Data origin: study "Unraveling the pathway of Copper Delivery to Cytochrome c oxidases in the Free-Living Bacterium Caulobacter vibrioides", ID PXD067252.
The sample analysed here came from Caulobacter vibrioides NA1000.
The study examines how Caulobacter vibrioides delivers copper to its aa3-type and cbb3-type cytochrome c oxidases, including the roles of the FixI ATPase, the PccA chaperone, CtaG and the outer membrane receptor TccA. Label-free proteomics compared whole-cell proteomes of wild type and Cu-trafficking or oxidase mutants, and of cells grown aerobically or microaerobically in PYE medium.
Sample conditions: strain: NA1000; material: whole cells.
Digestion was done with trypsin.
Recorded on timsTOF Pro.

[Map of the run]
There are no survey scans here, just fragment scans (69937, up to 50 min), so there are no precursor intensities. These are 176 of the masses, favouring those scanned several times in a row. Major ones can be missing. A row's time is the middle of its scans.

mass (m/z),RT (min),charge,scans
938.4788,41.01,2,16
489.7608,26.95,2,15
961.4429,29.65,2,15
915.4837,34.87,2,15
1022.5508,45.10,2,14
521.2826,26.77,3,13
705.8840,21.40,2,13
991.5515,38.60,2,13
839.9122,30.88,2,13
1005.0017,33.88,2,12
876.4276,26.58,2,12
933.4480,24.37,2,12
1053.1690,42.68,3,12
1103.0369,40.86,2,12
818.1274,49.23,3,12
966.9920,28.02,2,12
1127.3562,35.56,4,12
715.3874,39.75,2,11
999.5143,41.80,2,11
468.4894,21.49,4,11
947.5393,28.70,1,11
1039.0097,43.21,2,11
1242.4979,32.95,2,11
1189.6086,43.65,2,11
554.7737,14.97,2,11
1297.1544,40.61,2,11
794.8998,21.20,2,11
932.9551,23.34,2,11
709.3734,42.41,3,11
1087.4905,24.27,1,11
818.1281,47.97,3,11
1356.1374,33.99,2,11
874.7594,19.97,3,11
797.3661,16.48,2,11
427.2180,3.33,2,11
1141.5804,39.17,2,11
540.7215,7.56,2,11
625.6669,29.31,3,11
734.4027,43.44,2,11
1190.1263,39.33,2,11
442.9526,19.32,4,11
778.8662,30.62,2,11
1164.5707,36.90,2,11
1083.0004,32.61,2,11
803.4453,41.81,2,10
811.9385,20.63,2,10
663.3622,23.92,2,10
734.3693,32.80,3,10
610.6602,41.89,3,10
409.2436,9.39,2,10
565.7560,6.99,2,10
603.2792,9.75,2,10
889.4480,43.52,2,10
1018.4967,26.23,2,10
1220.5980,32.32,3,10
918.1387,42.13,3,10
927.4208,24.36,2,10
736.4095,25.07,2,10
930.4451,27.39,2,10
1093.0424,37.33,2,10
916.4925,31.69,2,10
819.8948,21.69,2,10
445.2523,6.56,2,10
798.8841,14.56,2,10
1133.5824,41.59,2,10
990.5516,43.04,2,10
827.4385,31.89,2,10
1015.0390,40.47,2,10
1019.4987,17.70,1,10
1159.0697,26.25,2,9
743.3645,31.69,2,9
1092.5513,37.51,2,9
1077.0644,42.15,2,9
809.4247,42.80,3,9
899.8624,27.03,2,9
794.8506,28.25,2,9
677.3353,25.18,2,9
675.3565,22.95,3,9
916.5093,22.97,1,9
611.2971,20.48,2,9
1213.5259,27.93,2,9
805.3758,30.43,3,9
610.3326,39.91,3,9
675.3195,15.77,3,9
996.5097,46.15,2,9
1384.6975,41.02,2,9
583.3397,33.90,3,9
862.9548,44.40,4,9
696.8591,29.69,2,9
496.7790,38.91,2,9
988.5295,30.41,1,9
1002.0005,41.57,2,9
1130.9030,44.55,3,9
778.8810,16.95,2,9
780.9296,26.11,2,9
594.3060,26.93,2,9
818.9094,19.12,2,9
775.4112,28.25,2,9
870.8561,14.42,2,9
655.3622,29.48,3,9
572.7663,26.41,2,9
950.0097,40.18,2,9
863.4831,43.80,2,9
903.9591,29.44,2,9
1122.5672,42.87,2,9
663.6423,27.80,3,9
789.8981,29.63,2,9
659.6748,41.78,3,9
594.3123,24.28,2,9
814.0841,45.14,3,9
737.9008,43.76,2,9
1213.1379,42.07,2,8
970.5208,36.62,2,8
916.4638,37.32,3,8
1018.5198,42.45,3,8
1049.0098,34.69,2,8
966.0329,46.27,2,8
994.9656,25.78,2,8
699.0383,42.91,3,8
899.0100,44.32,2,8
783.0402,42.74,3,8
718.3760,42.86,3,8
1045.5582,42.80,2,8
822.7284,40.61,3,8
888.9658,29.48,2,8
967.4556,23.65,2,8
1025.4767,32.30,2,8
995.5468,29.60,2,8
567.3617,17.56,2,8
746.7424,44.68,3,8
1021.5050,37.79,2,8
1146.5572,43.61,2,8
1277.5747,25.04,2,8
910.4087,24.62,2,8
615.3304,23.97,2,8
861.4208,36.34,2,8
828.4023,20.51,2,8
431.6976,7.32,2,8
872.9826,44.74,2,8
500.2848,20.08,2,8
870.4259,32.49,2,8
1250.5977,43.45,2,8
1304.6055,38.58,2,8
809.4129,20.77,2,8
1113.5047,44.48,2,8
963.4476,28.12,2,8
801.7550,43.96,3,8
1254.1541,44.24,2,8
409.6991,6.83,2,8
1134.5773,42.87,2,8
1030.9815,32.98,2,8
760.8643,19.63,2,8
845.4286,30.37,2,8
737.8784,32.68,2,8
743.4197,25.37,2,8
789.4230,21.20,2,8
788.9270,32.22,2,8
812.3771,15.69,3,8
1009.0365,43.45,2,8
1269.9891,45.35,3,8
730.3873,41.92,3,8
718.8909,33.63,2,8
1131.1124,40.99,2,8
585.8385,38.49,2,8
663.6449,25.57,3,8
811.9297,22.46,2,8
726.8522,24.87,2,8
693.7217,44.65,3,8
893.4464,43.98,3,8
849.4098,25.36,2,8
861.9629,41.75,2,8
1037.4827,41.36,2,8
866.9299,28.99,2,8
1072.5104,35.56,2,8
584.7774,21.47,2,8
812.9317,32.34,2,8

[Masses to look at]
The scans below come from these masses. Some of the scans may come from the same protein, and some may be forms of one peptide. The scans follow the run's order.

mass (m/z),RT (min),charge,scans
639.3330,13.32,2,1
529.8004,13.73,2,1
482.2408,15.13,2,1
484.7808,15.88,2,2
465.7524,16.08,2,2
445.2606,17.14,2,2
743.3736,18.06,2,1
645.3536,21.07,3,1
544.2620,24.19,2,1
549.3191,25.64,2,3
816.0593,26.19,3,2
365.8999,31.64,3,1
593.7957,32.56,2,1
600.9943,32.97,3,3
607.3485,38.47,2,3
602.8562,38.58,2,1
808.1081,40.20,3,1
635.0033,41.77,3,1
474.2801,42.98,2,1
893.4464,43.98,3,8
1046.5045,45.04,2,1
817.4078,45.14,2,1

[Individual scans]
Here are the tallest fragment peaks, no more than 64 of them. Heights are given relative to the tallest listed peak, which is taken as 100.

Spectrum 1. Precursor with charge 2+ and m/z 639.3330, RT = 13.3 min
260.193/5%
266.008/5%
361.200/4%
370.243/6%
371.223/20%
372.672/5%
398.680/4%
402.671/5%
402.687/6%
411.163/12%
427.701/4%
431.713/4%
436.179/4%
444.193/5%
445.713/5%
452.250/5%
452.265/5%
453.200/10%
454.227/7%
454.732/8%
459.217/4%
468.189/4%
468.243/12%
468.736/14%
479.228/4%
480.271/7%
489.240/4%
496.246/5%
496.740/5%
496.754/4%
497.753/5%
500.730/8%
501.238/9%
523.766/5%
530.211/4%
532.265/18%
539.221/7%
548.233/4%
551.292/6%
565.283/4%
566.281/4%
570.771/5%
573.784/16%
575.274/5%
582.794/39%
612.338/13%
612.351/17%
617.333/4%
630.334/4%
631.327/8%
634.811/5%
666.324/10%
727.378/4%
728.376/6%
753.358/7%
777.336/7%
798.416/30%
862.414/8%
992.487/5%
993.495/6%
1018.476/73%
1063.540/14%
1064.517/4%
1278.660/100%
Annotation: 260.193 (y2); 612.351 (y5); 727.378 (y6); 798.416 (y7); 468.243 (y8++); 992.487 (y9); 496.754 (y9++); 1063.540 (y10); 532.265 (y10++); 582.794 (y11++); 551.292 (b6); 666.324 (b7); 753.358 (b8); 445.713 (b9++); 1018.476 (b10); 566.281 (b11++); 371.223 (y3-NH3); 523.766 (y10-NH3++); 573.784 (y11-H2O++); 500.730 (b10-H2O++); 501.238 (b10-NH3++); 630.334 (precursor-H2O++); 411.163 (internal HADS); 468.189 (internal DSHQ)
Ranking:
1. ITAGHADSHQLK (0.99)
From: Amino acid transporter (CCNA_00435, A0A0H3C3Q5)

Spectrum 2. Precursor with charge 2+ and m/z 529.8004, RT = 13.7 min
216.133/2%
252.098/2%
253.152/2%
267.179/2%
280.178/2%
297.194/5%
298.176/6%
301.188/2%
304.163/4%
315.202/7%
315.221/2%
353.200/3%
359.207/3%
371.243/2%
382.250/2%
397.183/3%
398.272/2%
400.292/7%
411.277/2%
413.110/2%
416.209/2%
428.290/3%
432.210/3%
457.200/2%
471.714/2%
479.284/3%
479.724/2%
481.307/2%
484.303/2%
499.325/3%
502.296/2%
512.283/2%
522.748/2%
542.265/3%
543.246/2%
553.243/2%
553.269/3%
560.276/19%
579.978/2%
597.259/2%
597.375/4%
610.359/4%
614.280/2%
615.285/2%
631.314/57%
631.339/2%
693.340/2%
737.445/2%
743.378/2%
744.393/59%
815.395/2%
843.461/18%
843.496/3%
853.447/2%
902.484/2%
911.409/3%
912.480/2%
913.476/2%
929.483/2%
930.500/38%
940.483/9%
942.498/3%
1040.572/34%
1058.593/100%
Annotation: 304.163 (y2); 560.276 (y4); 631.314 (y5); 744.393 (y6); 843.461 (y7); 930.500 (y8); 216.133 (b2); 315.202 (b3); 428.290 (b4); 499.325 (b5); 542.265 (y4-H2O); 543.246 (y4-NH3); 614.280 (y5-NH3); 912.480 (y8-H2O); 913.476 (y8-NH3); 297.194 (b3-H2O); 298.176 (b3-NH3); 481.307 (b5-H2O); 610.359 (b6-NH3); 737.445 (b7-H2O); 400.292 (a4); 1058.593 (precursor); 457.200 (internal AQQE)
Ranking:
1. KSVLAQQER (0.99)
From: Amino acid transporter (CCNA_00435, A0A0H3C3Q5)

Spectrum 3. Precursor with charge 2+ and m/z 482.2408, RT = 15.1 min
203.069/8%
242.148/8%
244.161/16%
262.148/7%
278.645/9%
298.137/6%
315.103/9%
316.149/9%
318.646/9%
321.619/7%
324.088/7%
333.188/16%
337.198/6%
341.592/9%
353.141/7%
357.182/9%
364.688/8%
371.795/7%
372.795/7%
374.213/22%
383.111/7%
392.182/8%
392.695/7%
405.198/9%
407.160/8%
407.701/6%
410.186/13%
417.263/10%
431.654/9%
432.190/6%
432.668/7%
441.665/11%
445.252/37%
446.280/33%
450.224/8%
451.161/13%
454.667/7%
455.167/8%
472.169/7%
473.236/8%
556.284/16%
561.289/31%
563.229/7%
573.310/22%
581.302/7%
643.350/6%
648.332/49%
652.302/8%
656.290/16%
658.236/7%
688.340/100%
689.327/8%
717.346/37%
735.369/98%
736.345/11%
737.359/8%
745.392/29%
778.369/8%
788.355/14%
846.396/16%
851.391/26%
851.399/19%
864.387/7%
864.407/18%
Annotation: 262.148 (y2); 333.188 (y3); 446.280 (y4); 561.289 (y5); 648.332 (y6); 735.369 (y7); 864.407 (y8); 316.149 (b3); 717.346 (y7-H2O); 846.396 (y8-H2O); 298.137 (b3-H2O); 473.236 (precursor-H2O++)
Ranking:
1. VESSDIASR (0.99)
From: tRNA dimethylallyltransferase (miaA, B8GXU1)

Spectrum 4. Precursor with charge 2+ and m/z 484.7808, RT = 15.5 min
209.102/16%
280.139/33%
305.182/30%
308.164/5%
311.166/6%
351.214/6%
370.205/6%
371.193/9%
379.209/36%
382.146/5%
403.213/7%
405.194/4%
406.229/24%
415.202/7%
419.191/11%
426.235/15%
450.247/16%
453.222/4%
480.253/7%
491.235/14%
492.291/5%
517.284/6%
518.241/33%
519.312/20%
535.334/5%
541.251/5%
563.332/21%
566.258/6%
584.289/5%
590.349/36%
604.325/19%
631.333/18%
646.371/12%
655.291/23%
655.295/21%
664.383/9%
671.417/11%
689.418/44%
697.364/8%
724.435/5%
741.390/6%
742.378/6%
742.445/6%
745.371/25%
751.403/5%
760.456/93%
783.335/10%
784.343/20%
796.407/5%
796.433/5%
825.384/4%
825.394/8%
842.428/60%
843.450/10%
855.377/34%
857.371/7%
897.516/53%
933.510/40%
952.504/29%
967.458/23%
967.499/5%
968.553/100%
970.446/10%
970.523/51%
Annotation: 305.182 (y3); 406.229 (y4); 519.312 (y5); 590.349 (y6); 689.418 (y7); 760.456 (y8); 897.516 (y9); 209.102 (b2); 280.139 (b3); 379.209 (b4); 450.247 (b5); 563.332 (b6); 664.383 (b7); 671.417 (y7-H2O); 742.445 (y8-H2O); 646.371 (b7-H2O); 351.214 (a4); 535.334 (a6); 968.553 (precursor)
Ranking:
1. AHAVAITTGK (0.99)
From: tRNA dimethylallyltransferase (miaA, B8GXU1)
Apparently also in the isolation window: KPNNGWVR (2+, m/z 485.77): 517.284 (y4); 631.333 (y5); 745.371 (y6); 796.407 (b7); 842.428 (y7)

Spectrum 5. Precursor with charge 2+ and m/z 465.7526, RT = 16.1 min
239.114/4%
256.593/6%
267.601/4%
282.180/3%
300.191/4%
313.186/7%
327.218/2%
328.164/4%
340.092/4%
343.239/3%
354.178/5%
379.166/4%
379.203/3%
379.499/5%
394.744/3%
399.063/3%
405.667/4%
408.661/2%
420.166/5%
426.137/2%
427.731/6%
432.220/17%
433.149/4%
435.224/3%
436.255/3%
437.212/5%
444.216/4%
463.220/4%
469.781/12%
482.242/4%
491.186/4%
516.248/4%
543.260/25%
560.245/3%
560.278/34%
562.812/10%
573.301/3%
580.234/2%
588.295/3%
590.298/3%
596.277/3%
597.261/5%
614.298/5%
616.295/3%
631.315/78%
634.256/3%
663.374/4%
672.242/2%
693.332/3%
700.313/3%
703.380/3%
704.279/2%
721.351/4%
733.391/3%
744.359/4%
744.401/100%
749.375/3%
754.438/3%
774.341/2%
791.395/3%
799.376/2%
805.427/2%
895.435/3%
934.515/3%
Compared with scan 2, this peptide measures about 128.10 Da lighter. Recurring here: that scan's y4, y5 and y6. Moved by the same mass: that scan's b4 to 300.191 (b3 here).
Annotation: 432.220 (y3); 560.278 (y4); 631.315 (y5); 744.401 (y6); 300.191 (b3); 282.180 (b3-H2O); 313.186 (internal LAQ); 328.164 (internal AQQ)
Ranking:
1. SVLAQQER (0.99)
From: Amino acid transporter (CCNA_00435, A0A0H3C3Q5)

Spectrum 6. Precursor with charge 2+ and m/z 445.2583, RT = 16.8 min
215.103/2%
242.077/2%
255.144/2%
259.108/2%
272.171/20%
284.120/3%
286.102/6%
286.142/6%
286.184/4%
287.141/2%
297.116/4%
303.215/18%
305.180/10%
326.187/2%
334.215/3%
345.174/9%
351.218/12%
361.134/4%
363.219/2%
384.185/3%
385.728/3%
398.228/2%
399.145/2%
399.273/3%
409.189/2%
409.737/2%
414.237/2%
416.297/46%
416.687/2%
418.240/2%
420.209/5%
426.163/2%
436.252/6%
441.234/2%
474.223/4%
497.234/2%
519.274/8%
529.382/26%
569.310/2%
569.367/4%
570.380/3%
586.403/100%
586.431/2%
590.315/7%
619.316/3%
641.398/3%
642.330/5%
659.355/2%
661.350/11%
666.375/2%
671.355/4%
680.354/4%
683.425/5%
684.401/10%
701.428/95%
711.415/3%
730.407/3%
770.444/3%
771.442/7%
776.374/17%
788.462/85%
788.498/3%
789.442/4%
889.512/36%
Annotation: 303.215 (y2); 416.297 (y3); 529.382 (y4); 586.403 (y5); 701.428 (y6); 351.218 (y6++); 788.462 (y7); 361.134 (b4); 474.223 (b5); 286.184 (y2-NH3); 399.273 (y3-NH3); 683.425 (y6-H2O); 684.401 (y6-NH3); 770.444 (y7-H2O); 771.442 (y7-NH3); 385.728 (y7-H2O++); 286.102 (b3-H2O); 436.252 (precursor-H2O++); 889.512 (precursor); 286.142 (internal DGL)
Ranking:
1. TSDGLLKR (0.99)
From: Polyprenyl-phosphate beta-D-glucosyltransferase (CCNA_02983, A0A0H3CC09)

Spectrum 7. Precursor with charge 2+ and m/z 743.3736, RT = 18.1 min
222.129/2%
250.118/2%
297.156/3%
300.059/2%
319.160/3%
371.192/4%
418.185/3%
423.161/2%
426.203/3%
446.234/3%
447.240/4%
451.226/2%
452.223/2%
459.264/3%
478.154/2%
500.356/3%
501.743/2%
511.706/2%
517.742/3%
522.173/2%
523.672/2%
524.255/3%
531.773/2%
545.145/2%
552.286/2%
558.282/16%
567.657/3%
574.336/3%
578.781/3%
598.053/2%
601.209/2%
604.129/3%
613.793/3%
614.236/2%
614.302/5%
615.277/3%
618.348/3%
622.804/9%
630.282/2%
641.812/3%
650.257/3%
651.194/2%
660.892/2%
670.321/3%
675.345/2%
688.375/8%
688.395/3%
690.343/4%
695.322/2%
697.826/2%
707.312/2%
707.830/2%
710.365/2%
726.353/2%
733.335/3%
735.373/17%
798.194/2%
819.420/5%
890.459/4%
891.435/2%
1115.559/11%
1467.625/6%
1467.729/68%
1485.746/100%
Annotation: 446.234 (y4); 574.336 (y5); 688.375 (y6); 819.420 (y7); 890.459 (y8); 1115.559 (y10); 558.282 (y10++); 622.804 (y11++); 371.192 (b3); 613.793 (y11-H2O++); 614.302 (y11-NH3++); 451.226 (b4-NH3); 1485.746 (precursor)
Ranking:
1. QIEPQAMNKPSSR (0.99)
From: Histidine phosphotransferase ChpT (chpT, A0A0H3CDR5)

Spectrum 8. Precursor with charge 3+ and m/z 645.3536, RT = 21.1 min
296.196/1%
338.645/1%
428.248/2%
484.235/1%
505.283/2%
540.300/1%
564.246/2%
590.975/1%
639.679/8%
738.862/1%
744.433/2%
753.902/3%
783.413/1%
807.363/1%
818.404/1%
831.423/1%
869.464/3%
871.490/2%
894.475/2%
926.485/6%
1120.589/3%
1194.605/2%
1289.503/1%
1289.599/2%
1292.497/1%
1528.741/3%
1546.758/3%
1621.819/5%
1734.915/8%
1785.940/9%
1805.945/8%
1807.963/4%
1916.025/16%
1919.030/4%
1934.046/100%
Annotation: 1120.589 (y10); 753.902 (y14++); 1621.819 (y15); 1734.915 (y16); 1805.945 (y17); 428.248 (b4); 871.490 (b9); 540.300 (b11++); 1194.605 (b12); 1546.758 (b15); 894.475 (b17++); 296.196 (b3-NH3); 1528.741 (b15-H2O); 639.679 (precursor-NH3+++); 1934.046 (precursor)
Ranking:
1. KAIDTITAGHADSHQLKK (0.99)
From: Amino acid transporter (CCNA_00435, A0A0H3C3Q5)

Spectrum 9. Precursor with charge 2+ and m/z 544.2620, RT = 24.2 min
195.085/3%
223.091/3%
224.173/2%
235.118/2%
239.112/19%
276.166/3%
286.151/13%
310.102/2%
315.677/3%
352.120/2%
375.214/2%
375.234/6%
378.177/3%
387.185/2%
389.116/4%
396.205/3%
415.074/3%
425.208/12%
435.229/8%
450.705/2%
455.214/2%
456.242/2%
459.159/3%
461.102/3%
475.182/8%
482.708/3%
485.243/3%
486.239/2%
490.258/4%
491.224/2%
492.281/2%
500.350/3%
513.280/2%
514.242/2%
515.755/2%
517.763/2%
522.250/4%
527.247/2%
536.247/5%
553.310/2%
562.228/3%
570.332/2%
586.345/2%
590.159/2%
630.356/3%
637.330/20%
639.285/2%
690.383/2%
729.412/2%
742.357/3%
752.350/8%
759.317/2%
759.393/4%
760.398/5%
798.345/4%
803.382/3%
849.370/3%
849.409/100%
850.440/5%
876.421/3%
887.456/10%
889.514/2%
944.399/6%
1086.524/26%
Annotation: 375.234 (y3); 490.258 (y4); 637.330 (y5); 752.350 (y6); 849.409 (y7); 425.208 (y7++); 239.112 (b2); 235.118 (internal HP); 475.182 (internal PDFD)
Ranking:
1. THPDFDLSR (0.99)
From: Uncharacterized protein (CCNA_00906, A0A0H3C6S5)

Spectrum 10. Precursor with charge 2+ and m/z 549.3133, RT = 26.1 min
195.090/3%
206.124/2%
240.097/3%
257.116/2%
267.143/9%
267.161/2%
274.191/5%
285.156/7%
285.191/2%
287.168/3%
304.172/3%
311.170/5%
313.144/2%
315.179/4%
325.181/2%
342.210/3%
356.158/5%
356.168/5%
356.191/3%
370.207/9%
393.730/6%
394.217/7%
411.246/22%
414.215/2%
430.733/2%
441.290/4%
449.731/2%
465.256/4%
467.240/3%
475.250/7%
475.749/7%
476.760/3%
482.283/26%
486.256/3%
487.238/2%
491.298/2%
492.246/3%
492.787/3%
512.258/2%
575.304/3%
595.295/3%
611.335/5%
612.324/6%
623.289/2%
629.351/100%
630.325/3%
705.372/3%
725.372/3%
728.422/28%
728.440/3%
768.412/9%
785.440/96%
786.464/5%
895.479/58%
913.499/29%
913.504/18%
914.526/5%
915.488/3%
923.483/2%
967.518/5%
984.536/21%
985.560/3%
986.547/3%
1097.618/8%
Annotation: 411.246 (y3); 482.283 (y4); 629.351 (y5); 315.179 (y5++); 728.422 (y6); 785.440 (y7); 913.499 (y8); 984.536 (y9); 370.207 (b4); 394.217 (y3-NH3); 465.256 (y4-NH3); 612.324 (y5-NH3); 768.412 (y7-NH3); 967.518 (y9-NH3); 285.191 (a3); 342.210 (a4); 1097.618 (precursor); 285.156 (internal QGV); 356.168 (internal FAH); 356.191 (internal AQGV)
Ranking:
1. LAQGVFAHVR (0.99)
From: Histidine phosphotransferase ChpT (chpT, A0A0H3CDR5)

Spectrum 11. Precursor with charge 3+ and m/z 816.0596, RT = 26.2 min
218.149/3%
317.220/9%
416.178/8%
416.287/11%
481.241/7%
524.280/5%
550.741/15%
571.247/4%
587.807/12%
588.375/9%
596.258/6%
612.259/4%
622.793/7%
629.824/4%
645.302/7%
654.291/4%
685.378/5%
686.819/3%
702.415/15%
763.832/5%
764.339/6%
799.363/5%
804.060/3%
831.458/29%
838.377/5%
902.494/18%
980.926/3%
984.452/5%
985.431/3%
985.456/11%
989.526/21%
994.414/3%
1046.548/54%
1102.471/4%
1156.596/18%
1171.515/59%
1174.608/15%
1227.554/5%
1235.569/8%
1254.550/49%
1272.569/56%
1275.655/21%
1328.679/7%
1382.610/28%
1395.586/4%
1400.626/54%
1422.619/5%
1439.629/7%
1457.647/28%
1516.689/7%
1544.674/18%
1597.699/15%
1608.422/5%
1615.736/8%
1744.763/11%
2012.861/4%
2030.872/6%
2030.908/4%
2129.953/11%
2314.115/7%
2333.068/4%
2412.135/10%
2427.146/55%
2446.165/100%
Annotation: 218.149 (y2); 317.220 (y3); 416.287 (y4); 588.375 (y6); 702.415 (y7); 831.458 (y8); 902.494 (y9); 989.526 (y10); 1046.548 (y11); 1174.608 (y12); 587.807 (y12++); 1275.655 (y13); 2333.068 (y22); 481.241 (b4); 838.377 (b7); 985.456 (b8); 550.741 (b9++); 1171.515 (b10); 1272.569 (b11); 1400.626 (b12); 1457.647 (b13); 1544.674 (b14); 1744.763 (b16); 2030.872 (b19); 2129.953 (b20); 1156.596 (y12-H2O); 629.824 (y13-NH3++); 1328.679 (y14-H2O); 1254.550 (b11-H2O); 1382.610 (b12-H2O); 1439.629 (b13-H2O); 763.832 (b14-H2O++); 764.339 (b14-NH3++); 1597.699 (b15-H2O); 799.363 (b15-H2O++); 2012.861 (b19-H2O); 1516.689 (a14); 2446.165 (precursor); 416.178 (internal DATQ)
Ranking:
1. IETHHGYFDATQGSAENTAVVAK (0.99)
From: WecG/TagA-family glycosyltransferase HfsJ (hfsJ, A0A0H3C3R6)

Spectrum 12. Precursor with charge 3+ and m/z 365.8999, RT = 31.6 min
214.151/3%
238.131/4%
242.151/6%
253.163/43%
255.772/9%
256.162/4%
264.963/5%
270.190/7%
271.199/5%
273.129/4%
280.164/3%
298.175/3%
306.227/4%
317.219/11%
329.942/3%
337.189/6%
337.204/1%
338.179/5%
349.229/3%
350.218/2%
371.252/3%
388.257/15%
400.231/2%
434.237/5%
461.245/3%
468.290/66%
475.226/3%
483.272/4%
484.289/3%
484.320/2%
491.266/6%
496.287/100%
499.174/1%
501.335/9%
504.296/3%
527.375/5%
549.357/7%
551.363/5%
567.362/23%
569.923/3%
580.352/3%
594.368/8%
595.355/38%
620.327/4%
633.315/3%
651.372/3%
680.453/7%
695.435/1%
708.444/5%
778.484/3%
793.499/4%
Annotation: 317.219 (y3); 388.257 (y4); 501.335 (y5); 270.190 (b2); 496.287 (b4); 595.355 (b5); 708.444 (b6); 484.320 (y5-NH3); 253.163 (b2-NH3); 349.229 (b3-H2O); 350.218 (b3-NH3); 468.290 (a4); 567.362 (a5); 242.151 (internal LAG)
Ranking:
1. LRPEVLAGLK (0.99)
From: Histidine phosphotransferase ChpT (chpT, A0A0H3CDR5)

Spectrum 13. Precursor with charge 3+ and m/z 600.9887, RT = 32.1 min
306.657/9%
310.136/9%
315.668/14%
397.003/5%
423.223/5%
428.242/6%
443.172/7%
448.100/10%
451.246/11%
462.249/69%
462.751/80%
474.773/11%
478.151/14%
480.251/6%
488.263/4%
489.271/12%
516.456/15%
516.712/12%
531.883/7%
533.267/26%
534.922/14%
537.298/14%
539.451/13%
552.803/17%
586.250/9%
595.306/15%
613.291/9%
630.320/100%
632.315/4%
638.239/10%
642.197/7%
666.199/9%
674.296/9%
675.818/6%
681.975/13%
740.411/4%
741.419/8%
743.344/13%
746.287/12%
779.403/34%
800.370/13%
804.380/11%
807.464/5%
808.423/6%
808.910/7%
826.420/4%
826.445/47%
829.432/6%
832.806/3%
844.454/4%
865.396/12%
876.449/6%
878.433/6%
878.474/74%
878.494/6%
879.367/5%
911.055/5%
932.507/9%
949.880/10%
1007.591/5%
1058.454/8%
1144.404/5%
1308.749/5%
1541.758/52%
Annotation: 533.267 (y4); 630.320 (y5); 315.668 (y5++); 826.445 (y7); 462.249 (y8++); 808.910 (y15++); 480.251 (b5); 779.403 (b8); 878.474 (b9); 488.263 (b10++); 613.291 (y5-NH3); 306.657 (y5-H2O++); 808.423 (y7-H2O); 595.306 (precursor-NH3+++); 423.223 (internal PVPE); 462.751 (y8++ isotope)
Ranking:
1. ALTHGLADVPPVPETQR (0.90)
From: tRNA dimethylallyltransferase (miaA, B8GXU1)

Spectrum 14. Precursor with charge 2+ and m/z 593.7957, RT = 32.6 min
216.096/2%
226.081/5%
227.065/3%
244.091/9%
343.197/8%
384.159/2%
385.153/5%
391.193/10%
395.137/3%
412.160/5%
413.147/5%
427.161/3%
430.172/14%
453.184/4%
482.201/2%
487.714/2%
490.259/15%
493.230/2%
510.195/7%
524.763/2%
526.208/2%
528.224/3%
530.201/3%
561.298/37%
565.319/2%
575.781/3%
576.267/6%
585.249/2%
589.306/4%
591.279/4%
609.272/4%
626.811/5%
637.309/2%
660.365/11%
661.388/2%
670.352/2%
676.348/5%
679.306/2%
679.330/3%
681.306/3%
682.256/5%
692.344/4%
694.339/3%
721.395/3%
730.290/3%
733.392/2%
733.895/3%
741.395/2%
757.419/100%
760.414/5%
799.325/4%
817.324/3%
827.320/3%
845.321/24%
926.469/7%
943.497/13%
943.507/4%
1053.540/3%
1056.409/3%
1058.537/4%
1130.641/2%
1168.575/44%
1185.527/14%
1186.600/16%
Annotation: 391.193 (y3); 490.259 (y4); 561.298 (y5); 660.365 (y6); 757.419 (y7); 943.497 (y8); 244.091 (b2); 430.172 (b3); 926.469 (y8-NH3); 226.081 (b2-H2O); 227.065 (b2-NH3); 412.160 (b3-H2O); 413.147 (b3-NH3); 510.195 (b4-NH3); 216.096 (a2)
Ranking:
1. QDWPVAVTDR (0.99)
From: ADP-heptose LPS heptosyltransferase (CCNA_01930, A0A0H3C9G5)

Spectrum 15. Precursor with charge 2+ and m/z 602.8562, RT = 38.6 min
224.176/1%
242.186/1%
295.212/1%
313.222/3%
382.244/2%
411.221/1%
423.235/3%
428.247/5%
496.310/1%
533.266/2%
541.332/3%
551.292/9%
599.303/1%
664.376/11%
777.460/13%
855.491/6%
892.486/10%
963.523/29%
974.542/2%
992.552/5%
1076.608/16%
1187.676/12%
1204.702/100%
Annotation: 423.235 (y3); 551.292 (y4); 664.376 (y5); 777.460 (y6); 892.486 (y7); 963.523 (y8); 1076.608 (y9); 242.186 (b2); 313.222 (b3); 428.247 (b4); 541.332 (b5); 224.176 (b2-H2O); 295.212 (b3-H2O); 411.221 (b4-NH3); 1204.702 (precursor)
Ranking:
1. KLADLLQFTR (0.99)
From: Histidine phosphotransferase ChpT (chpT, A0A0H3CDR5)

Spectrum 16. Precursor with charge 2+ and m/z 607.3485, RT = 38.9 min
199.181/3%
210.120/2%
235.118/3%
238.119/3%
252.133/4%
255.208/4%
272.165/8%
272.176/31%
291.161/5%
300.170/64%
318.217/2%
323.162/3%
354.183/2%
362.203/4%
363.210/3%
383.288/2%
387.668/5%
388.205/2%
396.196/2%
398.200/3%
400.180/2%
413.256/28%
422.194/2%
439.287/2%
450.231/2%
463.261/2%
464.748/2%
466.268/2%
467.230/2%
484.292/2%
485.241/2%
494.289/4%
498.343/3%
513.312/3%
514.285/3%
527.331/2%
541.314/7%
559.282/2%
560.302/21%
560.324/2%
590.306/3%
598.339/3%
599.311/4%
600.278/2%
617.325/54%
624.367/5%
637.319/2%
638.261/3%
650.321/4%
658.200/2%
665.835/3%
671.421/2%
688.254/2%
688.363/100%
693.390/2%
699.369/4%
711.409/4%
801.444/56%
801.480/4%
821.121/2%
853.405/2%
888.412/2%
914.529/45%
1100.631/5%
Annotation: 362.203 (y4); 560.302 (y6); 617.325 (y7); 688.363 (y8); 801.444 (y9); 914.529 (y10); 300.170 (b2); 413.256 (b3); 599.311 (y7-H2O); 272.176 (a2); 598.339 (precursor-H2O++); 484.292 (internal WLIA)
Ranking:
1. IWLIAGPTASGK (0.99)
From: tRNA dimethylallyltransferase (miaA, B8GXU1)

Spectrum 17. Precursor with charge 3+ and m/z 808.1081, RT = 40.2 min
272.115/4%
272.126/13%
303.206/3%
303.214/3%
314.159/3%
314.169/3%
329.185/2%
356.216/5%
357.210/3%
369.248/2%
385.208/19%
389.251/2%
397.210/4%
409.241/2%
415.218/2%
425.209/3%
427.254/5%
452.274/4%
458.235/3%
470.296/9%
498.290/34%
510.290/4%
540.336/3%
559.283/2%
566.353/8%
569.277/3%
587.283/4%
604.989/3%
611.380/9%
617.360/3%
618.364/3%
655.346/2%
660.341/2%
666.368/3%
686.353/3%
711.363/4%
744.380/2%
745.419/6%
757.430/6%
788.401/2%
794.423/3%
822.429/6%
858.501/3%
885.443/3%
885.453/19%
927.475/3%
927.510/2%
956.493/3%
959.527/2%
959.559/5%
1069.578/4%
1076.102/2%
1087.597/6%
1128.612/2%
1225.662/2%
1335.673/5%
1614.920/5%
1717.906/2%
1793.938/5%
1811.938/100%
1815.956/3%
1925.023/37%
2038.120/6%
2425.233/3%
Annotation: 303.214 (y2); 660.341 (y6); 788.401 (y8); 885.453 (y9); 956.493 (y10); 1069.578 (y11); 1225.662 (y13); 822.429 (y17++); 1811.938 (y19); 1925.023 (y20); 2038.120 (y21); 1076.102 (y22++); 272.126 (b3); 385.208 (b4); 498.290 (b5); 611.380 (b6); 686.353 (y14-NH3++); 1793.938 (y19-H2O); 470.296 (a5); 314.169 (internal AEL); 356.216 (internal ELL); 427.254 (internal AELL); 587.283 (internal PAGPTY)
Ranking:
1. AAELLLPAGPTYVGLAPGAGGQDKR (0.99)
From: ADP-heptose LPS heptosyltransferase (CCNA_01930, A0A0H3C9G5)

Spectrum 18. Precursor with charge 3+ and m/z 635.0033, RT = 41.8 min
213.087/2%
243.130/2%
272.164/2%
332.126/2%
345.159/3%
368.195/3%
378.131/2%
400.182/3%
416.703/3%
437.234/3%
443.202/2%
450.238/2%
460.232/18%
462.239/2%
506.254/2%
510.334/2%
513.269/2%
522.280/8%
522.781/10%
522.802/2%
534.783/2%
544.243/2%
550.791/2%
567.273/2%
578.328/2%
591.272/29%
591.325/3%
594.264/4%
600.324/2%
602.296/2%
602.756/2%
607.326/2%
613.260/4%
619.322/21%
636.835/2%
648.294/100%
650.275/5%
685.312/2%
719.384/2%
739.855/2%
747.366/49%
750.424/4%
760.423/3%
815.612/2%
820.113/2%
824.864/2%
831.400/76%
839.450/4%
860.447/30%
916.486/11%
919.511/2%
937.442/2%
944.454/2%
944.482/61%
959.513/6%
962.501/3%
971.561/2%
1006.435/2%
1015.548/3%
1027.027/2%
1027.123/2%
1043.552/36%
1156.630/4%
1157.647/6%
Annotation: 460.232 (y4); 591.272 (y5); 648.294 (y6); 747.366 (y7); 860.447 (y8); 959.513 (y9); 619.322 (b5); 831.400 (b7); 944.482 (b8); 1043.552 (b9); 522.280 (b9++); 1156.630 (b10); 443.202 (y4-NH3); 368.195 (b3-NH3); 602.296 (b5-NH3); 513.269 (b9-H2O++); 591.325 (a5); 916.486 (a8); 213.087 (internal PD); 345.159 (internal VGMG); 522.781 (b9++ isotope)
Ranking:
1. IRDYAPDIVLVGMGMPR (0.99)
From: WecG/TagA-family glycosyltransferase HfsJ (hfsJ, A0A0H3C3R6)

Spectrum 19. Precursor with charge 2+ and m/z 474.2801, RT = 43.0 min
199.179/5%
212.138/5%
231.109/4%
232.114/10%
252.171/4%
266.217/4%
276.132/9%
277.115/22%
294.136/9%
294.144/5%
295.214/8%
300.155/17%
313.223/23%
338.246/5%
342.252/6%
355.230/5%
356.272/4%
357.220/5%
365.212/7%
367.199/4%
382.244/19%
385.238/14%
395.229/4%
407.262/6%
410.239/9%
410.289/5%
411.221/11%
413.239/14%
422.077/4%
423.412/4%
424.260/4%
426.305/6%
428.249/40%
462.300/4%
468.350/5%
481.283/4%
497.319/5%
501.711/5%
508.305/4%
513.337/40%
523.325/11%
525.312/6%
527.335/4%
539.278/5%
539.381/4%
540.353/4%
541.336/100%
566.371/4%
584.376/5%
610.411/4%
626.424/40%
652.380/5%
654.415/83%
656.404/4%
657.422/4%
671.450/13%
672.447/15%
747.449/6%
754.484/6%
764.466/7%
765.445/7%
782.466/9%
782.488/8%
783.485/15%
Compared with scan 15, this peptide measures about 257.15 Da lighter. Recurring here: scan 15's b3, b4 and b5. Moved by the same mass: that scan's y4 to 294.144 (y2 here).
Annotation: 294.144 (y2); 313.223 (b3); 428.249 (b4); 541.336 (b5); 654.415 (b6); 782.488 (b7); 276.132 (y2-H2O); 277.115 (y2-NH3); 295.214 (b3-H2O); 410.239 (b4-H2O); 411.221 (b4-NH3); 523.325 (b5-H2O); 764.466 (b7-H2O); 765.445 (b7-NH3); 513.337 (a5); 626.424 (a6); 754.484 (a7); 300.155 (internal LAD); 413.239 (internal LADL)
Ranking:
1. KLADLLQF (0.98)
From: Histidine phosphotransferase ChpT (chpT, A0A0H3CDR5)

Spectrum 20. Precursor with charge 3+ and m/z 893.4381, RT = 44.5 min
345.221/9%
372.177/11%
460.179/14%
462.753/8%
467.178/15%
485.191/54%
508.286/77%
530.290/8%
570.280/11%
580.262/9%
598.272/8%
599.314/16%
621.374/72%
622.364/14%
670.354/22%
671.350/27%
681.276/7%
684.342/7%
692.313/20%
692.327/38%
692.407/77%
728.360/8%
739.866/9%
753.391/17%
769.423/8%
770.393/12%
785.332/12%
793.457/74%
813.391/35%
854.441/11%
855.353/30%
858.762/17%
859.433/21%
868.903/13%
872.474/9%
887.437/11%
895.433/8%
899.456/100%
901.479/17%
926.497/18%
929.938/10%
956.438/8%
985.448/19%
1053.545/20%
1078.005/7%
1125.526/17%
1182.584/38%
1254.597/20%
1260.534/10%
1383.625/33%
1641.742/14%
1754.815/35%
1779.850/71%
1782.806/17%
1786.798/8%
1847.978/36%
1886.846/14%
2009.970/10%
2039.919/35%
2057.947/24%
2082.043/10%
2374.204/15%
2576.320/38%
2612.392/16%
Annotation: 345.221 (y3); 508.286 (y4); 621.374 (y5); 692.407 (y6); 793.457 (y7); 462.753 (y8++); 1053.545 (y9); 1182.584 (y10); 1779.850 (y15); 599.314 (b5); 670.354 (b6); 899.456 (b8); 1254.597 (b11); 1383.625 (b12); 692.327 (b12++); 813.391 (b14++); 1754.815 (b15); 2057.947 (b18); 753.391 (b7-H2O); 739.866 (b13-H2O++); 868.903 (b15-H2O++); 985.448 (b17-NH3++); 2039.919 (b18-H2O); 887.437 (precursor-H2O+++); 372.177 (internal EEL); 485.191 (internal PEEE); 598.272 (internal PEEEL)
Ranking:
1. ERAELATQPEEELEEMTAIYVAR (0.99)
From: Nodulin-21 / CCC1-related protein (CCNA_00754, A0A0H3C5H0)

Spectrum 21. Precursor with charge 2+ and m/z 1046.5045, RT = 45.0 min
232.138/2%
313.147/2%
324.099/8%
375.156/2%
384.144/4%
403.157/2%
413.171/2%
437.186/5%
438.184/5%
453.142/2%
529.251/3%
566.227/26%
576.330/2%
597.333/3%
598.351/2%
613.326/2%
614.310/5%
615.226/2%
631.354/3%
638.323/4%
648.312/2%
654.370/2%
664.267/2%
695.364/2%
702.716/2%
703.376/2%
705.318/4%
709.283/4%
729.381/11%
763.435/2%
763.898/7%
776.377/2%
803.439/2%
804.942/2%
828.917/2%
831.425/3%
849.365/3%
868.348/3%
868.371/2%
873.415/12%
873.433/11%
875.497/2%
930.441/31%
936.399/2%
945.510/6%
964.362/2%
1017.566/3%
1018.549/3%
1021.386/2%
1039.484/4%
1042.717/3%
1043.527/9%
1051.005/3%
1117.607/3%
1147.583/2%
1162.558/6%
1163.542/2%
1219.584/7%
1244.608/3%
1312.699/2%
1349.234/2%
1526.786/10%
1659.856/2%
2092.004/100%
Annotation: 776.377 (y7); 873.433 (y8); 930.441 (y9); 1043.527 (y10); 1526.786 (y14); 763.898 (y14++); 324.099 (b2); 437.186 (b3); 566.227 (b4); 849.365 (b6); 936.399 (b7); 1162.558 (b9); 1219.584 (b10); 613.326 (y12-H2O++); 2092.004 (precursor)
Ranking:
1. YC[+57.0215]IEPWSLIGPAC[+57.0215]GDVVR (0.99)
From: WecG/TagA-family glycosyltransferase HfsJ (hfsJ, A0A0H3C3R6)

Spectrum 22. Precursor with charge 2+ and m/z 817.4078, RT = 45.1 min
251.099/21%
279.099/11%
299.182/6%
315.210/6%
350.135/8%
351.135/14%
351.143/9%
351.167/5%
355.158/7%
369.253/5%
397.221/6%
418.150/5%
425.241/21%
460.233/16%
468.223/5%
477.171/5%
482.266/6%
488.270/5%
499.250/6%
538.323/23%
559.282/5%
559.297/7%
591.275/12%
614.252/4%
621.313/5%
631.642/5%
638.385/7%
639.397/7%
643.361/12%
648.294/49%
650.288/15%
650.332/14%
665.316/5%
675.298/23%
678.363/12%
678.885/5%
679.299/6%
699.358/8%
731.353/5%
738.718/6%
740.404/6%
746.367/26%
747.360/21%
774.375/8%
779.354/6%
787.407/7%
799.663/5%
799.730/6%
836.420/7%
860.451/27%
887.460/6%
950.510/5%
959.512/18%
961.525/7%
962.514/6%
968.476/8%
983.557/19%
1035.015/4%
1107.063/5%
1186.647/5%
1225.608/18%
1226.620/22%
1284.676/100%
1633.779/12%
Relative to scan 18, this peptide measures about 269.19 Da lighter. Recurring here: that scan's y4, y5, y6, y7, y8 and y9. Moved by the same mass: that scan's b5 to 350.135 (b3 here), b8 to 675.298 (b6 here), b9 to 774.375 (b7 here), b10 to 887.460 (b8 here).
Annotation: 460.233 (y4); 591.275 (y5); 648.294 (y6); 747.360 (y7); 860.451 (y8); 959.512 (y9); 1284.676 (y12); 678.363 (y13++); 279.099 (b2); 350.135 (b3); 675.298 (b6); 774.375 (b7); 887.460 (b8); 251.099 (a2); 746.367 (a7); 425.241 (internal PDIV); 538.323 (internal PDIVL)
Ranking:
1. DYAPDIVLVGMGMPR (0.99)
From: WecG/TagA-family glycosyltransferase HfsJ (hfsJ, A0A0H3C3R6)

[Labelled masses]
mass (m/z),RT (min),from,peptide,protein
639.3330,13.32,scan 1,ITAGHADSHQLK,Amino acid transporter (A0A0H3C3Q5)
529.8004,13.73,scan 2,KSVLAQQER,Amino acid transporter (A0A0H3C3Q5)
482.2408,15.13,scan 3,VESSDIASR,miaA
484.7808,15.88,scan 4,AHAVAITTGK,miaA
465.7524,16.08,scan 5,SVLAQQER,Amino acid transporter (A0A0H3C3Q5)
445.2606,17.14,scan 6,TSDGLLKR,Polyprenyl-phosphate beta-D-glucosyltransferase (A0A0H3CC09)
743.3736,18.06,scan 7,QIEPQAMNKPSSR,chpT
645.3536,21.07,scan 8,KAIDTITAGHADSHQLKK,Amino acid transporter (A0A0H3C3Q5)
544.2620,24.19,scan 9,THPDFDLSR,Uncharacterized protein (A0A0H3C6S5)
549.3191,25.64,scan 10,LAQGVFAHVR,chpT
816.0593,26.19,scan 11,IETHHGYFDATQGSAENTAVVAK,hfsJ
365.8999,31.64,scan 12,LRPEVLAGLK,chpT
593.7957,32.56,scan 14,QDWPVAVTDR,ADP-heptose LPS heptosyltransferase (A0A0H3C9G5)
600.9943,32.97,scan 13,ALTHGLADVPPVPETQR,miaA
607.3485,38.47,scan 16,IWLIAGPTASGK,miaA
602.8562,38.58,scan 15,KLADLLQFTR,chpT
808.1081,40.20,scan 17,AAELLLPAGPTYVGLAPGAGGQDKR,ADP-heptose LPS heptosyltransferase (A0A0H3C9G5)
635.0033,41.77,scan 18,IRDYAPDIVLVGMGMPR,hfsJ
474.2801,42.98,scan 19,KLADLLQF,chpT
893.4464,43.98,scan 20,ERAELATQPEEELEEMTAIYVAR,Nodulin-21 / CCC1-related protein (A0A0H3C5H0)
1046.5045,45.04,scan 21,YC[+57.0215]IEPWSLIGPAC[+57.0215]GDVVR,hfsJ
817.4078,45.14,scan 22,DYAPDIVLVGMGMPR,hfsJ

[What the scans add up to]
- Scans 1, 2, 5 and 8: 4 peptides of Amino acid transporter (CCNA_00435, A0A0H3C3Q5). These scans cover residues 15-32 and 474-482 of its 483 residues.
- Scans 3, 4, 13 and 16: 4 peptides of tRNA dimethylallyltransferase (miaA, B8GXU1). These scans cover residues 2-22, 113-129 and 170-179 of its 296 residues.
- Scans 7, 10, 12, 15 and 19: 5 peptides of Histidine phosphotransferase ChpT (chpT, A0A0H3CDR5). These scans cover residues 71-80, 100-109, 115-127 and 170-179 of its 225 residues.
- Scans 11, 18, 21 and 22: 4 peptides of WecG/TagA-family glycosyltransferase HfsJ (hfsJ, A0A0H3C3R6). These scans cover residues 160-199 and 259-276 of its 306 residues.
- Scans 14 and 17: 2 peptides of ADP-heptose LPS heptosyltransferase (CCNA_01930, A0A0H3C9G5). These scans cover residues 121-130 and 158-182 of its 323 residues.